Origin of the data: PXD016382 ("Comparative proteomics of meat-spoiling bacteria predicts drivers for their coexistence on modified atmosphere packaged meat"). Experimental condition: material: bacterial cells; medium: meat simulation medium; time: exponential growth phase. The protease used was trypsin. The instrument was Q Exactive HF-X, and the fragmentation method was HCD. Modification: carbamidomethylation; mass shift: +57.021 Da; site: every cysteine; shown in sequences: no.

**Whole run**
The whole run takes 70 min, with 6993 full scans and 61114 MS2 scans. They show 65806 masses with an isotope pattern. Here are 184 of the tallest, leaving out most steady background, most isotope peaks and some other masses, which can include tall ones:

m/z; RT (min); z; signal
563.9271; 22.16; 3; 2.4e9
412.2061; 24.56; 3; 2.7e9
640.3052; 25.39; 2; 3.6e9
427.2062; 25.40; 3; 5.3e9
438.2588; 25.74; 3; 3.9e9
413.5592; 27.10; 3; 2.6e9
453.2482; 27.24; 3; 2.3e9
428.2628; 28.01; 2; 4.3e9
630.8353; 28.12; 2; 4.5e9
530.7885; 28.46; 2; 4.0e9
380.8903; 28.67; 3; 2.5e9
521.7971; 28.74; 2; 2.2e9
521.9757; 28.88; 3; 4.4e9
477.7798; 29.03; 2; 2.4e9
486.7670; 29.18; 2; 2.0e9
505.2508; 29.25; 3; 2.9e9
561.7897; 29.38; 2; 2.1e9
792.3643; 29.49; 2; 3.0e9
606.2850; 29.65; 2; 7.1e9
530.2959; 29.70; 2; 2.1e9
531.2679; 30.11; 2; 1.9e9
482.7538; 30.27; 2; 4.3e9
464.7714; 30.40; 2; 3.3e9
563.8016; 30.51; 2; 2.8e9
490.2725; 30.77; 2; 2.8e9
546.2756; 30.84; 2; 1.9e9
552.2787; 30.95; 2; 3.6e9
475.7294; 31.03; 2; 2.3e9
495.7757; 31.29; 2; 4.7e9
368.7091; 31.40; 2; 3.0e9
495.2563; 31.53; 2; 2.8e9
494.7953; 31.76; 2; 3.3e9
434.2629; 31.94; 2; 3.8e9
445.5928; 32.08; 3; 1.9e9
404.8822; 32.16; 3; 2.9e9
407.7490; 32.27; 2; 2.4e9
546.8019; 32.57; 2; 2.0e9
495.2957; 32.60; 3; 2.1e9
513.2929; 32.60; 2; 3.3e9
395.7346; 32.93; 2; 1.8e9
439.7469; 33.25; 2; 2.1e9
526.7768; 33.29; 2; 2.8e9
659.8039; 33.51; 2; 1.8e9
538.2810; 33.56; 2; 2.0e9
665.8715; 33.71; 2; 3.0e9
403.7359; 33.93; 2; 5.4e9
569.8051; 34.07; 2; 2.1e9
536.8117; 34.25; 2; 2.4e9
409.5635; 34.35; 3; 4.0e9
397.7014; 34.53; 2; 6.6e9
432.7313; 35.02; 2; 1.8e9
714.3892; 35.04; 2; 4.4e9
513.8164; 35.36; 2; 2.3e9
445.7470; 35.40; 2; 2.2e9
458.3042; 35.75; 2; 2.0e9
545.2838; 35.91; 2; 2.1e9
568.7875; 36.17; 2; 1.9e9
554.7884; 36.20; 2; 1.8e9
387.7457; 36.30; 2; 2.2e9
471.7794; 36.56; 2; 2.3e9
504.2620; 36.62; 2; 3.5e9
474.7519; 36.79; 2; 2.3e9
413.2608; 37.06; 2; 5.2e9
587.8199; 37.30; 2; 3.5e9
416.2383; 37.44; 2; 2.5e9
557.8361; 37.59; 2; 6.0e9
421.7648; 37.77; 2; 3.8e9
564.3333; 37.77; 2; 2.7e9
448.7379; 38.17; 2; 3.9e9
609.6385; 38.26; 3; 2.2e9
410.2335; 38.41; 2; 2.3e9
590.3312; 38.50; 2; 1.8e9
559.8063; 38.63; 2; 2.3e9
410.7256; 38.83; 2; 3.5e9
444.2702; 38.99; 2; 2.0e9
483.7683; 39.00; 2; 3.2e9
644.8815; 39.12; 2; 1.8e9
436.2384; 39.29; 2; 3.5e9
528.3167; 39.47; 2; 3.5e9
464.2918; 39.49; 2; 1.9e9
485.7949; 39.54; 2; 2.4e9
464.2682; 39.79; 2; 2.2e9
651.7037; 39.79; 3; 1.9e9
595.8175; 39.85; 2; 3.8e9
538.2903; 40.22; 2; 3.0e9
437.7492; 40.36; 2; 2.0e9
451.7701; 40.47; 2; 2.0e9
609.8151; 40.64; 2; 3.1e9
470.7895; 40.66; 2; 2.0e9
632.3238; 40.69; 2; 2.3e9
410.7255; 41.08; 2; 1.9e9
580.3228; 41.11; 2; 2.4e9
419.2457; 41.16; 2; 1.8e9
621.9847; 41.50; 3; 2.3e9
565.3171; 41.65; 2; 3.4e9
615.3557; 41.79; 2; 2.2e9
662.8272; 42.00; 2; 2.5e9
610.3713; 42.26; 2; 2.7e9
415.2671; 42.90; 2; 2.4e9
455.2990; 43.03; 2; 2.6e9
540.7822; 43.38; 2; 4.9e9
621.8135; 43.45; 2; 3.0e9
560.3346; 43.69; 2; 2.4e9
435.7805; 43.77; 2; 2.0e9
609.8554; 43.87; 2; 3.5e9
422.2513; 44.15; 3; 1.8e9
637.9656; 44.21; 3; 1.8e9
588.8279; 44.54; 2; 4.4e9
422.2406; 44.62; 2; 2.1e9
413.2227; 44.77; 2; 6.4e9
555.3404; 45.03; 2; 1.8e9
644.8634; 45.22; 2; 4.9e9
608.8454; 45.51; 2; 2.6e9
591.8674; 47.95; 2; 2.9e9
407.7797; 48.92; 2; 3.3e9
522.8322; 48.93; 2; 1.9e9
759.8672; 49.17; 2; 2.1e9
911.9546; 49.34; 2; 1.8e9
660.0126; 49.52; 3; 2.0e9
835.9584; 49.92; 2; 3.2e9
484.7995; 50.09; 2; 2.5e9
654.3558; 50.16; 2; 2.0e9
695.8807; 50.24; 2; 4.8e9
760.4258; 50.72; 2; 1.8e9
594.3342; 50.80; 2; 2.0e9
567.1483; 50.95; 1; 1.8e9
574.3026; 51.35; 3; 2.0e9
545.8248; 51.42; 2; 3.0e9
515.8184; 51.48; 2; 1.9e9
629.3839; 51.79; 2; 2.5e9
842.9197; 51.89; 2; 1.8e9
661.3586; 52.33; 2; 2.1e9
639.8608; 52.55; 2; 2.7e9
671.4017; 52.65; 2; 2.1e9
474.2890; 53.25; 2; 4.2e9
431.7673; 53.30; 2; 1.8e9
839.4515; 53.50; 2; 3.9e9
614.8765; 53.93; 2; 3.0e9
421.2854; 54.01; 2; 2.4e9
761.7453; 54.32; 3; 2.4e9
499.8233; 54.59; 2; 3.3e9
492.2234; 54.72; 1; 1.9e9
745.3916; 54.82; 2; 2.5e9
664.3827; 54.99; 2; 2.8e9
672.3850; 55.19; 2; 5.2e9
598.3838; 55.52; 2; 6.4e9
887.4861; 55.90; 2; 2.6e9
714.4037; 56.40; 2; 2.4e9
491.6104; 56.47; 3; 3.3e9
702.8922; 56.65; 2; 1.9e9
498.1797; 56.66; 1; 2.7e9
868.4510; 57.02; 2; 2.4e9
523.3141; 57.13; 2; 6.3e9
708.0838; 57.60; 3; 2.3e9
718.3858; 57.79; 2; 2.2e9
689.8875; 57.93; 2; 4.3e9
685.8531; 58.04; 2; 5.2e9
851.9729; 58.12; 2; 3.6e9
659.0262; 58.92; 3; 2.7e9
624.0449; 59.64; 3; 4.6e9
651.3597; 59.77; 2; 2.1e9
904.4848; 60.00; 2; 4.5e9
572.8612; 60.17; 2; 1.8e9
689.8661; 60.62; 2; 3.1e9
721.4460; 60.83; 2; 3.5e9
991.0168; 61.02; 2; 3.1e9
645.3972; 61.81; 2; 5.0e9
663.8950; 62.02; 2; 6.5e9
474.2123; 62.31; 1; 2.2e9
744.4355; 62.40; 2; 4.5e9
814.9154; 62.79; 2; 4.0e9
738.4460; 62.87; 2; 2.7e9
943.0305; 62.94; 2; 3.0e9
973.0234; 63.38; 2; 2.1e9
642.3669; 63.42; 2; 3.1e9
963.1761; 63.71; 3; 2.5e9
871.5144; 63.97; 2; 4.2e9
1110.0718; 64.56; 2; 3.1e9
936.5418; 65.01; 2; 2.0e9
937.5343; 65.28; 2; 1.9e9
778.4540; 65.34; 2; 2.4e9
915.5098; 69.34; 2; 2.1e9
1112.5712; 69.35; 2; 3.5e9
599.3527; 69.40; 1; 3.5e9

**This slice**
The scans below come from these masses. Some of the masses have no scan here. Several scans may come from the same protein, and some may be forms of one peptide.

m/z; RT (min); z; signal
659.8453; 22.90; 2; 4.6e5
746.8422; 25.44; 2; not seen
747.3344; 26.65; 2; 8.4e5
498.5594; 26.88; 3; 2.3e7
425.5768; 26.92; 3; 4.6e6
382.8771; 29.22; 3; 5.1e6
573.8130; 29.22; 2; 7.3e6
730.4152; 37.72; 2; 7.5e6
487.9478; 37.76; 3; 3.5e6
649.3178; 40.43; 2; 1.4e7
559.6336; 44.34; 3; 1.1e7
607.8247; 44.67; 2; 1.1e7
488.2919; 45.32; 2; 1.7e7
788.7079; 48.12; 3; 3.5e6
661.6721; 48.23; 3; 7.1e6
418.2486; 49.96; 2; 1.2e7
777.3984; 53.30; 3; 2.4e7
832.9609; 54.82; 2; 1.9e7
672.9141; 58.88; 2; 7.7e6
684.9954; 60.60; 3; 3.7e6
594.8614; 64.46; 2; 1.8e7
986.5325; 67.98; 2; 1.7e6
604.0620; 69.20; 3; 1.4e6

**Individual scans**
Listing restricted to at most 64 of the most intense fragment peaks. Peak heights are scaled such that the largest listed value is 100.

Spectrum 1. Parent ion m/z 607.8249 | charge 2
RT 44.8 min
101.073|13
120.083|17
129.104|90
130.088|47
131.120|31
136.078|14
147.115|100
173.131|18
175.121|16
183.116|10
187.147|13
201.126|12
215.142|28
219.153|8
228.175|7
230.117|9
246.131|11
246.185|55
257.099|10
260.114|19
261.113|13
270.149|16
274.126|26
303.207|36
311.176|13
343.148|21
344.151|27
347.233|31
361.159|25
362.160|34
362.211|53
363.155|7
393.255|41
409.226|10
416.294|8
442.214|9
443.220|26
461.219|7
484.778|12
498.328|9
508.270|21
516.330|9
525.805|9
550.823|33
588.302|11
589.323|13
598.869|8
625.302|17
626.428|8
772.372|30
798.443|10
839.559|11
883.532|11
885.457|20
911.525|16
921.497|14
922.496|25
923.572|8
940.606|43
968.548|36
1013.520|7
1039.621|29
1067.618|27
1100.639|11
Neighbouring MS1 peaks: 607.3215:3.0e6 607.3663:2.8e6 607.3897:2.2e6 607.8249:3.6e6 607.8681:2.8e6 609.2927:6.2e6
Interpreted peaks: y1+ at 175.121, y3+ at 409.226, y5+ at 625.302, y6+ at 772.372, y7+ at 885.457, y8+ at 1013.520, b2+ at 201.126, b2-H2O+ at 183.116, b3-H2O+ at 311.176, a2+ at 173.131, imm Q at 101.073, imm F at 120.083, imm Y at 136.078
Proposed sequence: VTQLFTDAYR with an M+1 precursor
Probability: 0.95
Source protein: ATP-dependent helicase/nuclease subunit A (addA, A0A7Z8G4J8)

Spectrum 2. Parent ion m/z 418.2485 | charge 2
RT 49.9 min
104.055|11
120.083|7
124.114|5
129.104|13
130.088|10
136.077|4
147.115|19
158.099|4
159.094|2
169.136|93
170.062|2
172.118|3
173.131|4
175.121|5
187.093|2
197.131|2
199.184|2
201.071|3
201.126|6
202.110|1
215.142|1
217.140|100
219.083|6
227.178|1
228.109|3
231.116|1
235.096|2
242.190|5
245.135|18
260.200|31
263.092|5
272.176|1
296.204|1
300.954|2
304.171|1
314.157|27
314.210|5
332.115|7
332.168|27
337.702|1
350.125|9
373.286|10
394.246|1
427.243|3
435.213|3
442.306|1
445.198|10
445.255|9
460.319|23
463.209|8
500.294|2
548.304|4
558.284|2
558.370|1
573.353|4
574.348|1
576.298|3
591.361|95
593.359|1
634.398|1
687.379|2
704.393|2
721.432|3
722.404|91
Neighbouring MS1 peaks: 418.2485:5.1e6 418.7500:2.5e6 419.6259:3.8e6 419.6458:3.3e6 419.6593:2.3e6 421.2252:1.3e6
Interpreted peaks: y1+ at 147.115, y2+ at 260.200, y3+ at 373.286, y4+ at 460.319, y5+ at 591.361, y6+ at 722.404, b2+ at 245.135, b4+ at 463.209, b5+ at 576.298, y1-H2O+ at 129.104, y1-NH3+ at 130.088, y2-H2O+ at 242.190, y4-H2O+ at 442.306, y5-H2O+ at 573.353, y6-H2O+ at 704.393, b4-H2O+ at 445.198, b5-H2O+ at 558.284, a2+ at 217.140, a4+ at 435.213, a5+ at 548.304, int SL-CO at 173.131, int LL-CO at 199.184, int MS-H2O at 201.071, int SL at 201.126, int MS at 219.083, int LL at 227.178, int MM-CO at 235.096, int MM at 263.092, int MSL-H2O at 314.157, int SLL at 314.210, int MMS-H2O at 332.115, int MSL at 332.168, int MMS at 350.125, int MSLL at 445.255, imm M at 104.055
Proposed sequence: IMMSLLK
Probability: 0.99
Source protein: ATP-dependent helicase/nuclease subunit A (addA, A0A7Z8G4J8)

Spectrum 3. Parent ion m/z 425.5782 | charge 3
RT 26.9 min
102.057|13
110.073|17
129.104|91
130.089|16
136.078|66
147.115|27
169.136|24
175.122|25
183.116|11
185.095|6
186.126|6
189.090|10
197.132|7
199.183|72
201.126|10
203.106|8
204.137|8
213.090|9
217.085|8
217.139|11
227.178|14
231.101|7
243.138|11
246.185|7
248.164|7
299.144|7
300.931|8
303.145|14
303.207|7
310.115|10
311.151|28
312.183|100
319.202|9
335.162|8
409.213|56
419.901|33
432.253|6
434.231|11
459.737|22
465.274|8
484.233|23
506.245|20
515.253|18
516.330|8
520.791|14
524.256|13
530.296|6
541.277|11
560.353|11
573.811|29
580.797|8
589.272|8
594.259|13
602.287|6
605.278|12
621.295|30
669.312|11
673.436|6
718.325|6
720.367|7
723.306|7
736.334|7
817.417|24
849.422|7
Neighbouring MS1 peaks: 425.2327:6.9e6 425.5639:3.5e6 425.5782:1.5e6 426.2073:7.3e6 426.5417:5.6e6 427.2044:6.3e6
Interpreted peaks: y1+ at 147.115, y2+ at 204.137, y3+ at 303.207, y4+ at 432.253, y5+ at 560.353, y6+ at 673.436, y10++ at 530.296, y11++ at 573.811, b6+ at 602.287, y1-H2O+ at 129.104, y1-NH3+ at 130.089, y2-H2O+ at 186.126, precursor-NH3+++ at 419.901, imm E at 102.057
Proposed sequence: KSADEAIKEVGK
Probability: 0.90
Source protein: ATP-dependent helicase/nuclease subunit A (addA, A0A7Z8G4J8)
Another precursor seems to contribute: IIETPVHGDHR (3+, m/z 425.23): y1+ at 175.122, b2+ at 227.178, y2+ at 312.183, y4+ at 484.233, y5+ at 621.295, y6+ at 720.367, y7+ at 817.417

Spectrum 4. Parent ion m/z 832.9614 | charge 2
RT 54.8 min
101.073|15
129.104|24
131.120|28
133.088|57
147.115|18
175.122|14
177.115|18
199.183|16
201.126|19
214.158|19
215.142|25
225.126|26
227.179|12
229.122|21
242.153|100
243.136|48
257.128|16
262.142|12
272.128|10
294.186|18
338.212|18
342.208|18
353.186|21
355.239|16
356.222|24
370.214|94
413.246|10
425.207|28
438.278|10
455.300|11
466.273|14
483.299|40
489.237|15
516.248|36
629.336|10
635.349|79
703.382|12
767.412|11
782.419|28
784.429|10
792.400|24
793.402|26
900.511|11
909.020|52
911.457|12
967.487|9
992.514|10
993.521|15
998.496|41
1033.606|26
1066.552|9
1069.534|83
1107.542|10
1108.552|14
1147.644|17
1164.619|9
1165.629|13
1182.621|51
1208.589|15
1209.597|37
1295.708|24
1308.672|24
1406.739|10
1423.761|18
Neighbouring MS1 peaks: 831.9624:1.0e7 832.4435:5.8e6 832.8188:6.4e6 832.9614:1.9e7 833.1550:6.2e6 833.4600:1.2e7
Interpreted peaks: y1+ at 147.115, y2+ at 262.142, y3+ at 425.207, y5+ at 635.349, y6+ at 782.419, y7+ at 911.457, y8+ at 998.496, y9+ at 1069.534, y10+ at 1182.621, y11+ at 1295.708, y12+ at 1423.761, b2+ at 242.153, b3+ at 370.214, b4+ at 483.299, y1-H2O+ at 129.104, y10-H2O+ at 1164.619, y12-NH3+ at 1406.739, y12-H2O++ at 703.382, y13-H2O++ at 767.412, b2-NH3+ at 225.126, b3-NH3+ at 353.186, b4-NH3+ at 466.273, a2+ at 214.158, int LI-CO at 199.183, int LI at 227.179, int QQ at 257.128, int QLI at 355.239, imm Q at 101.073
Proposed sequence: IQQLIASEFPIYDK
Probability: 0.99
Source protein: ATP-dependent helicase/nuclease subunit A (addA, A0A7Z8G4J8)
Another precursor seems to contribute: ELIVTDSIYLPEDR (2+, m/z 831.94): y1+ at 175.122, b2+ at 243.136, b3+ at 356.222, y4+ at 516.248, y5+ at 629.336, y6+ at 792.400, y8+ at 992.514, y9+ at 1107.542, b10+ at 1147.644, y10+ at 1208.589

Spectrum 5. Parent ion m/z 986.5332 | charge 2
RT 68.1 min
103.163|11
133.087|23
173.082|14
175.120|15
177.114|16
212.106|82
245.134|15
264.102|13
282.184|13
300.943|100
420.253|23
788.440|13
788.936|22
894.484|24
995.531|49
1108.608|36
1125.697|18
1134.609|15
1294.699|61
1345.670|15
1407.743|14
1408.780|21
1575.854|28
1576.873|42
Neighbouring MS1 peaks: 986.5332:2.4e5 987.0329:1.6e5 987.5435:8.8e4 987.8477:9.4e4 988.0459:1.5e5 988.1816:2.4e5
Interpreted peaks: y1+ at 175.120, y7+ at 894.484, y8+ at 995.531, y9+ at 1108.608, y10+ at 1294.699, y11+ at 1407.743, y13+ at 1575.854, y13++ at 788.440, int PAL at 282.184, y13++ iso1 at 788.936
Proposed sequence: ANPNPALWLTQLSDLYR
Probability: 0.90
Source protein: ATP-dependent helicase/nuclease subunit A (addA, A0A7Z8G4J8)

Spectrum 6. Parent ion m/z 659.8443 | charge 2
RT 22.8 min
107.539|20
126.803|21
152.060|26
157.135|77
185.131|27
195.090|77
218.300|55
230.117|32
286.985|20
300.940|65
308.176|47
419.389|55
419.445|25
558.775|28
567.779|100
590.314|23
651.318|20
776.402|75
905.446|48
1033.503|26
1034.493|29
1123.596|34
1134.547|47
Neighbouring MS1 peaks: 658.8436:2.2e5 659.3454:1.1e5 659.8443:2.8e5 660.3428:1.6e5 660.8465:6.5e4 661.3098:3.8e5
Interpreted peaks: y7+ at 776.402, y8+ at 905.446, y9+ at 1033.503, y10+ at 1134.547, y10++ at 567.779, b2+ at 185.131, y10-H2O++ at 558.775, a2+ at 157.135, precursor-NH3++ at 651.318, int TQ at 230.117
Proposed sequence: AITQEGEAESKR
Probability: 0.90
Source protein: a variant or close relative of ATP-dependent helicase/nuclease subunit A (addA, A0A7Z8G4J8)

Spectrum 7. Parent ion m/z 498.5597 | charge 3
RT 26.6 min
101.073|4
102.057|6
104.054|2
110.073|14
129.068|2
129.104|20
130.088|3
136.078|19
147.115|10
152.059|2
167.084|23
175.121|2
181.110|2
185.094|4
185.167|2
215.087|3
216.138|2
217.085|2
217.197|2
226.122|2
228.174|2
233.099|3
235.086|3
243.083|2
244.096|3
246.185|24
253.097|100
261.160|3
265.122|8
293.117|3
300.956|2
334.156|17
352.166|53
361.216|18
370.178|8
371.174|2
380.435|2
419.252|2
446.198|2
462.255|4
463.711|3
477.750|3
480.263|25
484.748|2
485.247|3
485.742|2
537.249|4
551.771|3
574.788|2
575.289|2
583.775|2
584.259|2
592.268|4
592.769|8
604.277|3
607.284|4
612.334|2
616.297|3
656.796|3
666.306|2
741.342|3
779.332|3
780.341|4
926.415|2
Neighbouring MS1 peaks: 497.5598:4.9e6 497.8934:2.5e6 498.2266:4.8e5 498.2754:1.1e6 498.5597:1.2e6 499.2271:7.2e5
Interpreted peaks: y1+ at 175.121, y5+ at 604.277, y6+ at 741.342, y6++ at 371.174, y8+ at 926.415, y8++ at 463.711, y9++ at 537.249, b2+ at 293.117, y10-H2O++ at 592.268, y10-NH3++ at 592.769, y11-H2O++ at 656.796, a2+ at 265.122, imm Q at 101.073, imm E at 102.057, imm H at 110.073, imm Y at 136.078
Proposed sequence: YEQFGQHQN[Deamidated]GER
Probability: 0.60
Source protein: ATP-dependent helicase/nuclease subunit A (addA, A0A7Z8G4J8), if the peptide is right

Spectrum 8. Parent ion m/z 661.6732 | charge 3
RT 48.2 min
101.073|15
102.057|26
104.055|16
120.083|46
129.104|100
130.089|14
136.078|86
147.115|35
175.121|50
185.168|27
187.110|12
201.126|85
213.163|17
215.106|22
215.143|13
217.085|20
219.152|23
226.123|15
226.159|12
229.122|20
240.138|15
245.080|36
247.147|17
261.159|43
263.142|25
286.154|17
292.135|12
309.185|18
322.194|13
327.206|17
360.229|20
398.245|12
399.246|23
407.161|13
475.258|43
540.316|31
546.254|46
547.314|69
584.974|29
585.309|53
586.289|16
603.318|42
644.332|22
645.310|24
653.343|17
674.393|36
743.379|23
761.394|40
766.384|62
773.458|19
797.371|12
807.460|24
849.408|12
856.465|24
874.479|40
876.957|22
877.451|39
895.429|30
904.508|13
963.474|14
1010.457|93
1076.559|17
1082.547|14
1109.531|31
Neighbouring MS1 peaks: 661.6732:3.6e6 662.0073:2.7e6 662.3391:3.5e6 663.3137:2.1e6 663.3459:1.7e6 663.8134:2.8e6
Interpreted peaks: y1+ at 147.115, y2+ at 261.159, y3+ at 360.229, y4+ at 475.258, y5+ at 603.318, y6+ at 766.384, y7+ at 895.429, y8+ at 1010.457, y9+ at 1109.531, b6+ at 761.394, b7+ at 874.479, y1-H2O+ at 129.104, y1-NH3+ at 130.089, y5-H2O+ at 585.309, y5-NH3+ at 586.289, b2-H2O+ at 240.138, b6-H2O+ at 743.379, b7-H2O+ at 856.465, a1+ at 102.057, int VL-CO at 185.168, int VD-CO at 187.110, int EV-CO at 201.126, int VL at 213.163, int VD at 215.106, int DE-CO at 217.085, int EV at 229.122, int DE at 245.080, int YQ at 292.135, int YQD at 407.161, imm Q at 101.073, imm F at 120.083, imm Y at 136.078
Proposed sequence: EKFQEVLVDEYQDVNK
Probability: 0.99
Source protein: ATP-dependent helicase/nuclease subunit A (addA, A0A7Z8G4J8)

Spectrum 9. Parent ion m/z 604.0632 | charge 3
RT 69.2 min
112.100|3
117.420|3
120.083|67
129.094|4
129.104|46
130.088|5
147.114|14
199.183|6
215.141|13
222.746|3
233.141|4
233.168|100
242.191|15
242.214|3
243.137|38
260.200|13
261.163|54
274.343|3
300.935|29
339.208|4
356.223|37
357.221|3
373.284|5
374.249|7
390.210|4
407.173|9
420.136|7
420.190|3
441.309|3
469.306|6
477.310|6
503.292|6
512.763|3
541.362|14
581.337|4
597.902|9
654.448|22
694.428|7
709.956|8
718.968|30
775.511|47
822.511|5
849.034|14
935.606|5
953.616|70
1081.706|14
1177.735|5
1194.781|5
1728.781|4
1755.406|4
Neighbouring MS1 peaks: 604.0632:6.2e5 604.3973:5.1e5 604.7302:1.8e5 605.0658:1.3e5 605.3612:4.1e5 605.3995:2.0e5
Interpreted peaks: y1+ at 147.114, y2+ at 260.200, y3+ at 373.284, y8+ at 953.616, y8++ at 477.310, y9+ at 1081.706, y9++ at 541.362, y10+ at 1194.781, y10++ at 597.902, y11++ at 654.448, y12++ at 718.968, y13++ at 775.511, y14++ at 849.034, b2+ at 261.163, b3+ at 374.249, b4+ at 503.292, y1-H2O+ at 129.104, y1-NH3+ at 130.088, y2-H2O+ at 242.191, y8-H2O+ at 935.606, y12-H2O++ at 709.956, b10-H2O+ at 1177.735, a2+ at 233.168, int LE-CO at 215.141, int LE at 243.137, int PQI at 339.208, int LEL at 356.223, int FLE at 390.210, int LELL at 469.306, int PQILE at 581.337, imm F at 120.083
Proposed sequence: LFLELLKPQILEILK
Probability: 0.99
Source protein: ATP-dependent helicase/nuclease subunit A (addA, A0A7Z8G4J8)

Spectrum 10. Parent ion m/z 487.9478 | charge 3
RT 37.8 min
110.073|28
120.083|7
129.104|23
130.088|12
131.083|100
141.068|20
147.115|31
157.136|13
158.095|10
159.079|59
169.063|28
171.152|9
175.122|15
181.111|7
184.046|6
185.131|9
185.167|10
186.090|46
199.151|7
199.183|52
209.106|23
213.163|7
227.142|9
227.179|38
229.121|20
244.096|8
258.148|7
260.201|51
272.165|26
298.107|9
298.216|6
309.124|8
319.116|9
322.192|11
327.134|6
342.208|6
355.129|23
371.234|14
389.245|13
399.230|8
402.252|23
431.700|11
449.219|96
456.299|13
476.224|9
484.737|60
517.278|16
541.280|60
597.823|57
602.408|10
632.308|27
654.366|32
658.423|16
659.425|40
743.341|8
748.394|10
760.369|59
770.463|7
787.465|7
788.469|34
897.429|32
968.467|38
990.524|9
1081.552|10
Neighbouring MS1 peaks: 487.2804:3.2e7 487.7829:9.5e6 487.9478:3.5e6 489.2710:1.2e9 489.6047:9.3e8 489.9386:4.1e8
Interpreted peaks: no ion series assigned
Proposed sequence: no peptide assigned

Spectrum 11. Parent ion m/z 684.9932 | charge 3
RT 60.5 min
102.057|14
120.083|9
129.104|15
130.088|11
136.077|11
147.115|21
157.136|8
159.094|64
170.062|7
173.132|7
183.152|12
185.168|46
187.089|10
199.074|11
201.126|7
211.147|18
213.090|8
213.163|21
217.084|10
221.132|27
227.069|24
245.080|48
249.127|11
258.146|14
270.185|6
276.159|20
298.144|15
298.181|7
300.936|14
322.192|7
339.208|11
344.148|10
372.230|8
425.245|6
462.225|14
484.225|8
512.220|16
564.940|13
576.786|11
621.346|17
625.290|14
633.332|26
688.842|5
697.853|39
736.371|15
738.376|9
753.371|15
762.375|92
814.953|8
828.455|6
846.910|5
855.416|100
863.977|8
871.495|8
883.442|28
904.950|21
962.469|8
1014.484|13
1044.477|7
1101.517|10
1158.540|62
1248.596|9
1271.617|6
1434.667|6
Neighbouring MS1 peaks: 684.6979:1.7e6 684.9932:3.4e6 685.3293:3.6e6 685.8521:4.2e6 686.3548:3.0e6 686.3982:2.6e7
Interpreted peaks: y1+ at 147.115, y2+ at 276.159, y4+ at 462.225, y5+ at 625.290, y6+ at 738.376, y9++ at 576.786, y10++ at 633.332, y11++ at 697.853, y12++ at 762.375, y13++ at 855.416, y14++ at 904.950, y15++ at 962.469, b2+ at 245.080, b3+ at 344.148, y1-H2O+ at 129.104, y1-NH3+ at 130.088, y2-H2O+ at 258.146, y11-H2O++ at 688.842, y12-H2O++ at 753.371, y13-NH3++ at 846.910, b2-H2O+ at 227.069, b4-H2O+ at 512.220, a1+ at 102.057, a2+ at 217.084, imm Y at 136.077, imm W at 159.094
Proposed sequence: EDVWEELREELYGEEK
Probability: 0.99
Source protein: ATP-dependent helicase/nuclease subunit A (addA, A0A7Z8G4J8)
Another precursor seems to contribute: VLGSMFDGIEFR (2+, m/z 685.85): b2+ at 213.163, b3+ at 270.185, y2+ at 322.192, y5+ at 621.346, y6+ at 736.371, y7+ at 883.442, y8+ at 1014.484, y9+ at 1101.517, y10+ at 1158.540, y11+ at 1271.617

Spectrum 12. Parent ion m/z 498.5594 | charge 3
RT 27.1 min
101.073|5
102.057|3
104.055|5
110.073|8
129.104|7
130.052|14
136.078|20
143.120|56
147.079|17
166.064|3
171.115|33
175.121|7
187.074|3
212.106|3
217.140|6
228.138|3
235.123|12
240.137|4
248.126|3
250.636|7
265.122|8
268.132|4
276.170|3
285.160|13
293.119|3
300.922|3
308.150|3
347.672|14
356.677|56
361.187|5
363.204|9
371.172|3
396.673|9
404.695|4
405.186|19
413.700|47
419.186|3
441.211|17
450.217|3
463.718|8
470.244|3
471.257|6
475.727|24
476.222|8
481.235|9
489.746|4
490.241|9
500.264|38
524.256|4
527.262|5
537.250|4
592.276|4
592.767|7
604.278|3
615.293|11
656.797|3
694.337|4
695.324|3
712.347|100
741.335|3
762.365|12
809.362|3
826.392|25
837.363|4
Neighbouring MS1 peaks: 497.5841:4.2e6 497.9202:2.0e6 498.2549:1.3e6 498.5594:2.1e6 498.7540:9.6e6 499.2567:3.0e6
Interpreted peaks: y1+ at 175.121, y3+ at 361.187, y5+ at 604.278, y6+ at 741.335, y6++ at 371.172, y8++ at 463.718, y9++ at 537.250, b2+ at 293.119, y10-H2O++ at 592.276, y10-NH3++ at 592.767, y11-H2O++ at 656.797, a2+ at 265.122, imm Q at 101.073, imm E at 102.057, imm H at 110.073, imm Y at 136.078
Proposed sequence: YEQFGQHQN[Deamidated]GER
Probability: 0.70
Source protein: ATP-dependent helicase/nuclease subunit A (addA, A0A7Z8G4J8), if the peptide is right

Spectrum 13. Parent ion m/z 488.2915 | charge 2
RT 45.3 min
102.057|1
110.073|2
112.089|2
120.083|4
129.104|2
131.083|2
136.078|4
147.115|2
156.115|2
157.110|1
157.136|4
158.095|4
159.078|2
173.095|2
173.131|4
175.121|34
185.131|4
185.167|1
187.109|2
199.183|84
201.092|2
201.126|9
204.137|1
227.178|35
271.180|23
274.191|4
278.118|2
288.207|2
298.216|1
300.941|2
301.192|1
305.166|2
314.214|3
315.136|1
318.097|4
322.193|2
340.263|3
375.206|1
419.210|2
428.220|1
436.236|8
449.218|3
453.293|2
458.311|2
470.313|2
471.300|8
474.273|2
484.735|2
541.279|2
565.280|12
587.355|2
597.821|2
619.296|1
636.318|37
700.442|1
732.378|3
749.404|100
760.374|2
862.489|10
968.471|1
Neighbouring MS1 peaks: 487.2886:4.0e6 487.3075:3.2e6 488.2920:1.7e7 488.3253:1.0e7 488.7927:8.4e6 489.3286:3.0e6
Interpreted peaks: y1+ at 175.121, y2+ at 322.193, y3+ at 436.236, y4+ at 565.280, y5+ at 636.318, y6+ at 749.404, y6++ at 375.206, y7+ at 862.489, b2+ at 227.178, b3+ at 340.263, y1-H2O+ at 157.110, y1-NH3+ at 158.095, y2-NH3+ at 305.166, y3-NH3+ at 419.210, y5-NH3+ at 619.296, y6-NH3+ at 732.378, a2+ at 199.183, int LA-CO at 157.136, int AE-CO at 173.095, int LA at 185.131, int AE at 201.092, int ILA at 298.216, int AEN at 315.136, int LAEN at 428.220, imm E at 102.057, imm R-NH3 at 112.089, imm F at 120.083
Proposed sequence: IILAENFR
Probability: 0.99
Source protein: ATP-dependent helicase/nuclease subunit A (addA, A0A7Z8G4J8)

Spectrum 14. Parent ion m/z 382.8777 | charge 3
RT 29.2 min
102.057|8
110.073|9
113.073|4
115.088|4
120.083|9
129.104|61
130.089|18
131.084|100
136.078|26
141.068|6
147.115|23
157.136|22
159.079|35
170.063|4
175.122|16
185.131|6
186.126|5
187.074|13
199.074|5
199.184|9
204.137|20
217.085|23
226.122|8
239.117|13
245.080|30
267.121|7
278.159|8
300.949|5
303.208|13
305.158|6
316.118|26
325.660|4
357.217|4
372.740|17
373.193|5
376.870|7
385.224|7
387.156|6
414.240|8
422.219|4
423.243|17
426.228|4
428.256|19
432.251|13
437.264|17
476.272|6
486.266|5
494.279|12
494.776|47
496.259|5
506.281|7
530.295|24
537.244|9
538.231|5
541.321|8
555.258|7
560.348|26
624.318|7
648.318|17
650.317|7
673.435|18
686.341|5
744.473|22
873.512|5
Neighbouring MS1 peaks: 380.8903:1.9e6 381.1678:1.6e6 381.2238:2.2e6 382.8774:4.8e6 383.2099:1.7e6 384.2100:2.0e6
Against scan 3, this peptide measures about 128.10 Da lighter. Recurring here: scan 3's y1+, y2+, y3+, y4+, y5+, y6+ and y10++.
Interpreted peaks: y1+ at 147.115, y2+ at 204.137, y3+ at 303.208, y4+ at 432.251, y5+ at 560.348, y6+ at 673.435, y7+ at 744.473, y7++ at 372.740, y8+ at 873.512, y8++ at 437.264, y9++ at 494.776, y10++ at 530.295, b2+ at 159.079, y1-H2O+ at 129.104, y1-NH3+ at 130.089, y2-H2O+ at 186.126, y4-H2O+ at 414.240, y8-H2O++ at 428.256, y9-NH3++ at 486.266, b2-H2O+ at 141.068, a2+ at 131.084, precursor-H2O+++ at 376.870, int AI-CO at 157.136, int AI at 185.131, int AD at 187.074, int DE-CO at 217.085, int DE at 245.080, int ADE at 316.118, int KEV at 357.217, int ADEA at 387.156, imm E at 102.057
Proposed sequence: SADEAIKEVGK
Probability: 0.99
Source protein: ATP-dependent helicase/nuclease subunit A (addA, A0A7Z8G4J8)

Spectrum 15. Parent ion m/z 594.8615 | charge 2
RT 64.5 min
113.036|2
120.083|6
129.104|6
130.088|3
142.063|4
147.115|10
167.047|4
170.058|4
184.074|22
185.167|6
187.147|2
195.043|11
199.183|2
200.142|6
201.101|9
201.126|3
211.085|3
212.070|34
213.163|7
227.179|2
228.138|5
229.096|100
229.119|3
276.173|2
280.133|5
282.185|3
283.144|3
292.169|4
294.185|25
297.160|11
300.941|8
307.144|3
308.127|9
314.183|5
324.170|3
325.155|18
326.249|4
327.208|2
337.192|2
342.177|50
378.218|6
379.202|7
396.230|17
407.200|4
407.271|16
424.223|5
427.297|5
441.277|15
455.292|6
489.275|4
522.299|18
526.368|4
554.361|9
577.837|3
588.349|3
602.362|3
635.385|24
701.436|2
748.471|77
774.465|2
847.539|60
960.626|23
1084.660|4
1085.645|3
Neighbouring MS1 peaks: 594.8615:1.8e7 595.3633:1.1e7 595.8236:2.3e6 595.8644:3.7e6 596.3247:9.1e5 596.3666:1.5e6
Interpreted peaks: y1+ at 147.115, y2+ at 294.185, y3+ at 407.271, y4+ at 522.299, y5+ at 635.385, y6+ at 748.471, y7+ at 847.539, y8+ at 960.626, b2+ at 229.096, y1-H2O+ at 129.104, y1-NH3+ at 130.088, y2-H2O+ at 276.173, b2-H2O+ at 211.085, b2-NH3+ at 212.070, b3-H2O+ at 324.170, b3-NH3+ at 325.155, b4-NH3+ at 424.223, a2+ at 201.101, a3+ at 314.183, int LV-CO at 185.167, int LL-CO at 199.183, int NL-CO at 200.142, int LV at 213.163, int LL at 227.179, int NL at 228.138, int LVL at 326.249, int NLV at 327.208, int VLLD at 441.277, int LLDI at 455.292, int LDIF at 489.275, imm F at 120.083
Proposed sequence: NNLVLLDIFK
Probability: 0.99
Source protein: ATP-dependent helicase/nuclease subunit A (addA, A0A7Z8G4J8)

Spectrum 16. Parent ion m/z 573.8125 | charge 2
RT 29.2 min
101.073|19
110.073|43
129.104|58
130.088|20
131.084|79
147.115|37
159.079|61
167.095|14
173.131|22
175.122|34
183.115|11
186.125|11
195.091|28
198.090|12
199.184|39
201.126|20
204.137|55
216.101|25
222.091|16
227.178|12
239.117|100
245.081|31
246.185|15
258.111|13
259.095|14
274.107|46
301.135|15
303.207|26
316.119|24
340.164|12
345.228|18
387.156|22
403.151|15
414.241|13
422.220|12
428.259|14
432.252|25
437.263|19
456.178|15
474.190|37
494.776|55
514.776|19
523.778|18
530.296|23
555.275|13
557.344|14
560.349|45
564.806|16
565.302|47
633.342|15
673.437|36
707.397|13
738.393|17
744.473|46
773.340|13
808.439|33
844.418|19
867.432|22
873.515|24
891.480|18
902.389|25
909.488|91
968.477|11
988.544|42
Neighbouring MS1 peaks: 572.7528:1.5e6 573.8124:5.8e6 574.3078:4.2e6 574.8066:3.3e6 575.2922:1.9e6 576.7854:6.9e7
Same neutral mass as scan 14, in a different charge state and at about the same time. Shared peaks include scan 14's y4+, y5+, y6+, y7+, y8+, y8++, y9++ and y10++.
Interpreted peaks: y1+ at 147.115, y2+ at 204.137, y3+ at 303.207, y4+ at 432.252, y5+ at 560.349, y6+ at 673.437, y7+ at 744.473, y8+ at 873.515, y8++ at 437.263, y9+ at 988.544, y9++ at 494.776, y10++ at 530.296, b2+ at 159.079, b3+ at 274.107, b4+ at 403.151, b5+ at 474.190, b8+ at 844.418, y1-H2O+ at 129.104, y1-NH3+ at 130.088, y2-H2O+ at 186.125, y4-H2O+ at 414.241, y8-H2O++ at 428.259, b5-H2O+ at 456.178, a2+ at 131.084, precursor-H2O++ at 564.806, precursor-NH3++ at 565.302, int DE at 245.081, int ADE at 316.119, int ADEA at 387.156
Proposed sequence: SADEAIKEVGK
Probability: 0.99
Source protein: ATP-dependent helicase/nuclease subunit A (addA, A0A7Z8G4J8)

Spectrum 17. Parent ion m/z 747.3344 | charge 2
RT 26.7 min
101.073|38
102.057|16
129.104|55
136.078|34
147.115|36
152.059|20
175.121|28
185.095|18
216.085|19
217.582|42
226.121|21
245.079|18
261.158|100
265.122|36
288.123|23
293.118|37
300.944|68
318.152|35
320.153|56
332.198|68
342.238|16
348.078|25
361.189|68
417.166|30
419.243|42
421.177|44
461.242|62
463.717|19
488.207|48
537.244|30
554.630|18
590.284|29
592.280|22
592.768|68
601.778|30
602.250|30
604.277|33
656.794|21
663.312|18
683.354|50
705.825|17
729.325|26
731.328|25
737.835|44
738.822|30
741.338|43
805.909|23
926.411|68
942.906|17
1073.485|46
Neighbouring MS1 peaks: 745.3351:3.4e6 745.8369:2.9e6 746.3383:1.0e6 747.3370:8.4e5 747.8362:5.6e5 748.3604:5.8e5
Interpreted peaks: y1+ at 175.121, y3+ at 361.189, y5+ at 604.277, y6+ at 741.338, y8+ at 926.411, y8++ at 463.717, y9+ at 1073.485, y9++ at 537.244, b2+ at 293.118, b3+ at 421.177, y10-H2O++ at 592.280, y10-NH3++ at 592.768, y11-H2O++ at 656.794, a2+ at 265.122, precursor-NH3++ at 738.822, imm Q at 101.073, imm E at 102.057, imm Y at 136.078
Proposed sequence: YEQFGQHQN[Deamidated]GER
Probability: 0.99
Source protein: ATP-dependent helicase/nuclease subunit A (addA, A0A7Z8G4J8)

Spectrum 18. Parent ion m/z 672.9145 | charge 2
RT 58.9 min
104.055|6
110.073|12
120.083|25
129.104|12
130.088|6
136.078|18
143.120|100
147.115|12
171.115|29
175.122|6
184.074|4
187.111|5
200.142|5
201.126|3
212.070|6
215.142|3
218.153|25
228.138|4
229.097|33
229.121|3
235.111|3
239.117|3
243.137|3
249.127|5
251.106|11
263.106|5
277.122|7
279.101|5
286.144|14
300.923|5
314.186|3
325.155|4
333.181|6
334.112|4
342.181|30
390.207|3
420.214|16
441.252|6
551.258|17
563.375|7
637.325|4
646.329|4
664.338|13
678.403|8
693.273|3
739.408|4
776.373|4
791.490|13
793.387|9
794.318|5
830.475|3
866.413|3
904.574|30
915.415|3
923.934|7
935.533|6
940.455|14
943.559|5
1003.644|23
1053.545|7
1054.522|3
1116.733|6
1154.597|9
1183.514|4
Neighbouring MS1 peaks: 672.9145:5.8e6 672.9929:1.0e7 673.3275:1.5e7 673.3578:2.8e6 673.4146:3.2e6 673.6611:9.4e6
Compared with scan 15, the neutral mass is about 156.11 Da heavier. Shared peaks include scan 15's b2+. Shifted by that mass: that scan's y3+ to 563.375 (y4+ here), y4+ to 678.403 (y5+ here), y5+ to 791.490 (y6+ here), y6+ to 904.574 (y7+ here), y7+ to 1003.644 (y8+ here).
Interpreted peaks: y1+ at 175.122, y4+ at 563.375, y5+ at 678.403, y6+ at 791.490, y7+ at 904.574, y8+ at 1003.644, y9+ at 1116.733, b2+ at 229.097, b3+ at 342.181, b4+ at 441.252, b2-NH3+ at 212.070, b3-NH3+ at 325.155, a3+ at 314.186, imm F at 120.083
Proposed sequence: NNLVLLDIFKR
Probability: 0.99
Source protein: ATP-dependent helicase/nuclease subunit A (addA, A0A7Z8G4J8)
Another precursor seems to contribute: GLDYYNHTIFEIMSDAK (3+, m/z 672.99): y1+ at 147.115, b2+ at 171.115, y2+ at 218.153, b3+ at 286.144, y3+ at 333.181, y4+ at 420.214, y5+ at 551.258, y7+ at 793.387, y8+ at 940.455, y9+ at 1053.545, y10+ at 1154.597

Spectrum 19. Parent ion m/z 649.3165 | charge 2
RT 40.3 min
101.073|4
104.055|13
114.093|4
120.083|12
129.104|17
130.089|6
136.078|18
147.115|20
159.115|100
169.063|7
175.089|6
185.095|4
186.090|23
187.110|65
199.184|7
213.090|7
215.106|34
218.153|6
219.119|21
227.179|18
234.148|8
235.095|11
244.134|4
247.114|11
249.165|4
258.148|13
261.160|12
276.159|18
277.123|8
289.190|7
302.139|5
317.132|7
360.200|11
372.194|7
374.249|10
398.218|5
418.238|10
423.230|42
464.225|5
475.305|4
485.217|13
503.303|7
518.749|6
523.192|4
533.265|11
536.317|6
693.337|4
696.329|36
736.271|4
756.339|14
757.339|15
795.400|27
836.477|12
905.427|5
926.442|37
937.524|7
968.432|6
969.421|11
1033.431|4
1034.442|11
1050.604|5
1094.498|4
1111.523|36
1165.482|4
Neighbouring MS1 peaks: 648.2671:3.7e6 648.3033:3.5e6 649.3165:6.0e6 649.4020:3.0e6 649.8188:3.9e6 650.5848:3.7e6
Interpreted peaks: y1+ at 147.115, y2+ at 218.153, y3+ at 289.190, y4+ at 418.238, y5+ at 533.265, y6+ at 696.329, y7+ at 795.400, y8+ at 926.442, y10+ at 1111.523, b2+ at 187.110, b3+ at 244.134, b4+ at 372.194, y1-H2O+ at 129.104, y1-NH3+ at 130.089, y9-H2O++ at 518.749, y10-NH3+ at 1094.498, a2+ at 159.115, int GQ at 186.090, int GQM at 317.132, imm Q at 101.073, imm M at 104.055, imm Y at 136.078
Proposed sequence: SVGQMVYDEAAK
Probability: 0.99
Source protein: ATP-dependent helicase/nuclease subunit A (addA, A0A7Z8G4J8)

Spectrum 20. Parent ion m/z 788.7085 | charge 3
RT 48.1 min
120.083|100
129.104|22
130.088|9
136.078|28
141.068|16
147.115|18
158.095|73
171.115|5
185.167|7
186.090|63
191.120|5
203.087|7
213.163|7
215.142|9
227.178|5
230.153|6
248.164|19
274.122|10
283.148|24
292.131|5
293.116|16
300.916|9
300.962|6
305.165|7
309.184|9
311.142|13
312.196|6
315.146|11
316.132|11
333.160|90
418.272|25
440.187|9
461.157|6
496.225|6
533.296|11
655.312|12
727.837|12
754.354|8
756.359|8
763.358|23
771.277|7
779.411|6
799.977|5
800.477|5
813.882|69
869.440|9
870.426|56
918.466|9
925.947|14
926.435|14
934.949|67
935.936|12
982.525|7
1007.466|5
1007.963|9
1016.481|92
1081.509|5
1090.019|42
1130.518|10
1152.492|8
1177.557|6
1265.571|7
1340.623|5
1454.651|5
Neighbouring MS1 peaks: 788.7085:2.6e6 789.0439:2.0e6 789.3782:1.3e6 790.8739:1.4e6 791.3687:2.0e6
Interpreted peaks: y1+ at 147.115, y2+ at 248.164, y4+ at 418.272, y5+ at 533.296, y8+ at 918.466, y11+ at 1177.557, y12+ at 1340.623, y13++ at 727.837, y14++ at 763.358, y15++ at 813.882, y16++ at 870.426, y17++ at 934.949, y18++ at 1016.481, y19++ at 1090.019, b2+ at 186.090, b3+ at 333.160, b4+ at 496.225, y1-H2O+ at 129.104, y1-NH3+ at 130.088, y2-H2O+ at 230.153, y14-H2O++ at 754.354, y17-H2O++ at 925.947, y17-NH3++ at 926.435, y18-NH3++ at 1007.963, y19-NH3++ at 1081.509, b3-H2O+ at 315.146, b3-NH3+ at 316.132, b9-NH3+ at 1007.466, a2+ at 158.095, a3+ at 305.165, int GL at 171.115, int LT at 215.142, int FY-CO at 283.148, int YE at 293.116, int FY at 311.142, int FYE at 440.187, imm F at 120.083, imm Y at 136.078
Proposed sequence: NAFYELTANYSGDRNDDGLTK
Probability: 0.99
Source protein: ATP-dependent helicase/nuclease subunit A (addA, A0A7Z8G4J8)

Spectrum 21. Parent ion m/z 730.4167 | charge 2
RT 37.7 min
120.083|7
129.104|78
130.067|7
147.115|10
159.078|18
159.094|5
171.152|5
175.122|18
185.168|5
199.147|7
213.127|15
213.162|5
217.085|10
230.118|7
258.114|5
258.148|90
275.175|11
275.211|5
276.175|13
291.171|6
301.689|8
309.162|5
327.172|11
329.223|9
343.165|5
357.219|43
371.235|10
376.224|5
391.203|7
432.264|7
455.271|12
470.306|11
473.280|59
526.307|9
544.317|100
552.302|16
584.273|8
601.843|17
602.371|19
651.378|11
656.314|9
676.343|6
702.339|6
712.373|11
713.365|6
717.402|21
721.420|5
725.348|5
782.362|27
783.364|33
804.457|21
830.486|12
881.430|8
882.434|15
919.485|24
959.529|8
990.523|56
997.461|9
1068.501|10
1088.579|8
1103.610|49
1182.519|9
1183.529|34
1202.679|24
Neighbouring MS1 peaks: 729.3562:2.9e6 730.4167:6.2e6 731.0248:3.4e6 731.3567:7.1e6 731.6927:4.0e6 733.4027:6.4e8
Interpreted peaks: y1+ at 147.115, y2+ at 275.211, y7+ at 804.457, y8+ at 919.485, y9+ at 990.523, y10+ at 1103.610, y11+ at 1202.679, y11++ at 601.843, y12++ at 651.378, b2+ at 159.078, b3+ at 258.148, b4+ at 357.219, b5+ at 470.306, y1-H2O+ at 129.104, a4+ at 329.223, int ELK at 371.235
Proposed sequence: SAVVLADGTEELKK
Probability: 0.99
Source protein: ATP-dependent helicase/nuclease subunit A (addA, A0A7Z8G4J8)
Another precursor seems to contribute: TDENKNWSQEEIDGIKER (3+, m/z 731.02): y1+ at 175.122, b2+ at 217.085, y3+ at 432.264, y5+ at 602.371, y6+ at 717.402, y7+ at 830.486, y8+ at 959.529, y9+ at 1088.579

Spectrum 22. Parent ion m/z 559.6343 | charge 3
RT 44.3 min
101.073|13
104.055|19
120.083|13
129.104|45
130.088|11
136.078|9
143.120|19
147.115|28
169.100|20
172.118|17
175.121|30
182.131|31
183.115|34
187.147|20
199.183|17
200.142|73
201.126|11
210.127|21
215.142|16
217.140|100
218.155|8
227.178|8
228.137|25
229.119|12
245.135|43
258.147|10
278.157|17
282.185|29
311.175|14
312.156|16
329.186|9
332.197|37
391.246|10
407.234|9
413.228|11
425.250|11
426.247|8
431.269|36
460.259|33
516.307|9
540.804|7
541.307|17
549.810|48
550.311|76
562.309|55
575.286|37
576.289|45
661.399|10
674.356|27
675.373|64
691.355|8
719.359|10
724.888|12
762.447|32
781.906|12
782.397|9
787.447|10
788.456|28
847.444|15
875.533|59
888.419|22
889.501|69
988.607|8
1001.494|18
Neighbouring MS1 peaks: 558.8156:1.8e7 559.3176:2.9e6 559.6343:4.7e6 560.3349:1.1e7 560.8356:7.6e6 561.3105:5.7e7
Interpreted peaks: y1+ at 147.115, y3+ at 332.197, y4+ at 431.269, y5+ at 562.309, y14++ at 781.906, b2+ at 229.119, b8+ at 888.419, b9+ at 1001.494, y1-H2O+ at 129.104, y1-NH3+ at 130.088, y2-NH3+ at 258.147, a2+ at 201.126, imm Q at 101.073, imm M at 104.055
Proposed sequence: IDDKTEGELLMVGQK with an M+1 precursor
Probability: 0.99
Source protein: ATP-dependent helicase/nuclease subunit A (addA, A0A7Z8G4J8)

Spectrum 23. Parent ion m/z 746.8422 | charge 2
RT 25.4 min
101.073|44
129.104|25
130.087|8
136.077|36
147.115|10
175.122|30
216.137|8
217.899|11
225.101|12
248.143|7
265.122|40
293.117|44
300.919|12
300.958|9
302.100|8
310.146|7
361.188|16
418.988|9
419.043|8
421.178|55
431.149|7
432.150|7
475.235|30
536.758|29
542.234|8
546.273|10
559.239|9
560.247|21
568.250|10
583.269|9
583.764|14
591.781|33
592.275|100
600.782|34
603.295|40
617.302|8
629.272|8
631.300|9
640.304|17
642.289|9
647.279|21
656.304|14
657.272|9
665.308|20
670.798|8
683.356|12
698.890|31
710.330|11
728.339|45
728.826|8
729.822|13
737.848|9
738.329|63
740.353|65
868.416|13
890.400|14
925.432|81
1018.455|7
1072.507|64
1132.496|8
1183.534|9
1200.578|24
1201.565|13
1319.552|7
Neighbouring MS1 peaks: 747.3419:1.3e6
Relative to scan 17, this peptide measures about 0.98 Da lighter. Shared peaks include that scan's b2+, b3+, y1+ and y3+. Shifted by that mass, divided by the ion's charge: that scan's y5+ to 603.295, y6+ to 740.353, y8+ to 925.432, y9+ to 1072.507, y9++ to 536.758.
Interpreted peaks: y1+ at 175.122, y3+ at 361.188, y4+ at 475.235, y5+ at 603.295, y6+ at 740.353, y7+ at 868.416, y8+ at 925.432, y9+ at 1072.507, y9++ at 536.758, y10+ at 1200.578, y10++ at 600.782, y11++ at 665.308, b2+ at 293.117, b3+ at 421.178, b4+ at 568.250, b7+ at 890.400, b8+ at 1018.455, b9+ at 1132.496, y10-NH3+ at 1183.534, y10-H2O++ at 591.781, y10-NH3++ at 592.275, y11-H2O++ at 656.304, a2+ at 265.122, precursor-NH3++ at 738.329, imm Q at 101.073, imm Y at 136.077
Proposed sequence: YEQFGQHQNGER
Probability: 0.99
Source protein: ATP-dependent helicase/nuclease subunit A (addA, A0A7Z8G4J8)

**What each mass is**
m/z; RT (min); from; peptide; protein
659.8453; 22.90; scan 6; AITQEGEAESKR; a variant or close relative of addA
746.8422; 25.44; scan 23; YEQFGQHQNGER; addA
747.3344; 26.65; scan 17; YEQFGQHQN[Deamidated]GER; addA
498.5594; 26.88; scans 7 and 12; YEQFGQHQN[Deamidated]GER (uncertain); addA, if the peptide is right
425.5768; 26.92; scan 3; KSADEAIKEVGK; addA
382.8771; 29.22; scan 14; SADEAIKEVGK; addA
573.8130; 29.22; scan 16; SADEAIKEVGK; addA
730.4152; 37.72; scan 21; SAVVLADGTEELKK; addA
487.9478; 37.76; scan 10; no label; -
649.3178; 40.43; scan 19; SVGQMVYDEAAK; addA
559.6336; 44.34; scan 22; IDDKTEGELLMVGQK with an M+1 precursor; addA
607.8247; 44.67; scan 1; VTQLFTDAYR with an M+1 precursor; addA
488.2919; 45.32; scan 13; IILAENFR; addA
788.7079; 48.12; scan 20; NAFYELTANYSGDRNDDGLTK; addA
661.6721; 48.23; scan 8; EKFQEVLVDEYQDVNK; addA
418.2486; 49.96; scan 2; IMMSLLK; addA
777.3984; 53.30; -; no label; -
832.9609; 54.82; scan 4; IQQLIASEFPIYDK; addA
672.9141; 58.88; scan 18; NNLVLLDIFKR; addA
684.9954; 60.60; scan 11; EDVWEELREELYGEEK; addA
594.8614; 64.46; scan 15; NNLVLLDIFK; addA
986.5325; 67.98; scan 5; ANPNPALWLTQLSDLYR; addA
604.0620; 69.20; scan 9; LFLELLKPQILEILK; addA

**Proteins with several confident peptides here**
- Scans 1, 2, 3, 4, 5, 6, 8, 9, 11, 13, 14, 15, 16, 17, 18, 19, 20, 21, 22 and 23: 18 peptides of ATP-dependent helicase/nuclease subunit A (addA, A0A7Z8G4J8) or of its close relatives. Scans 7 and 12 may belong here too.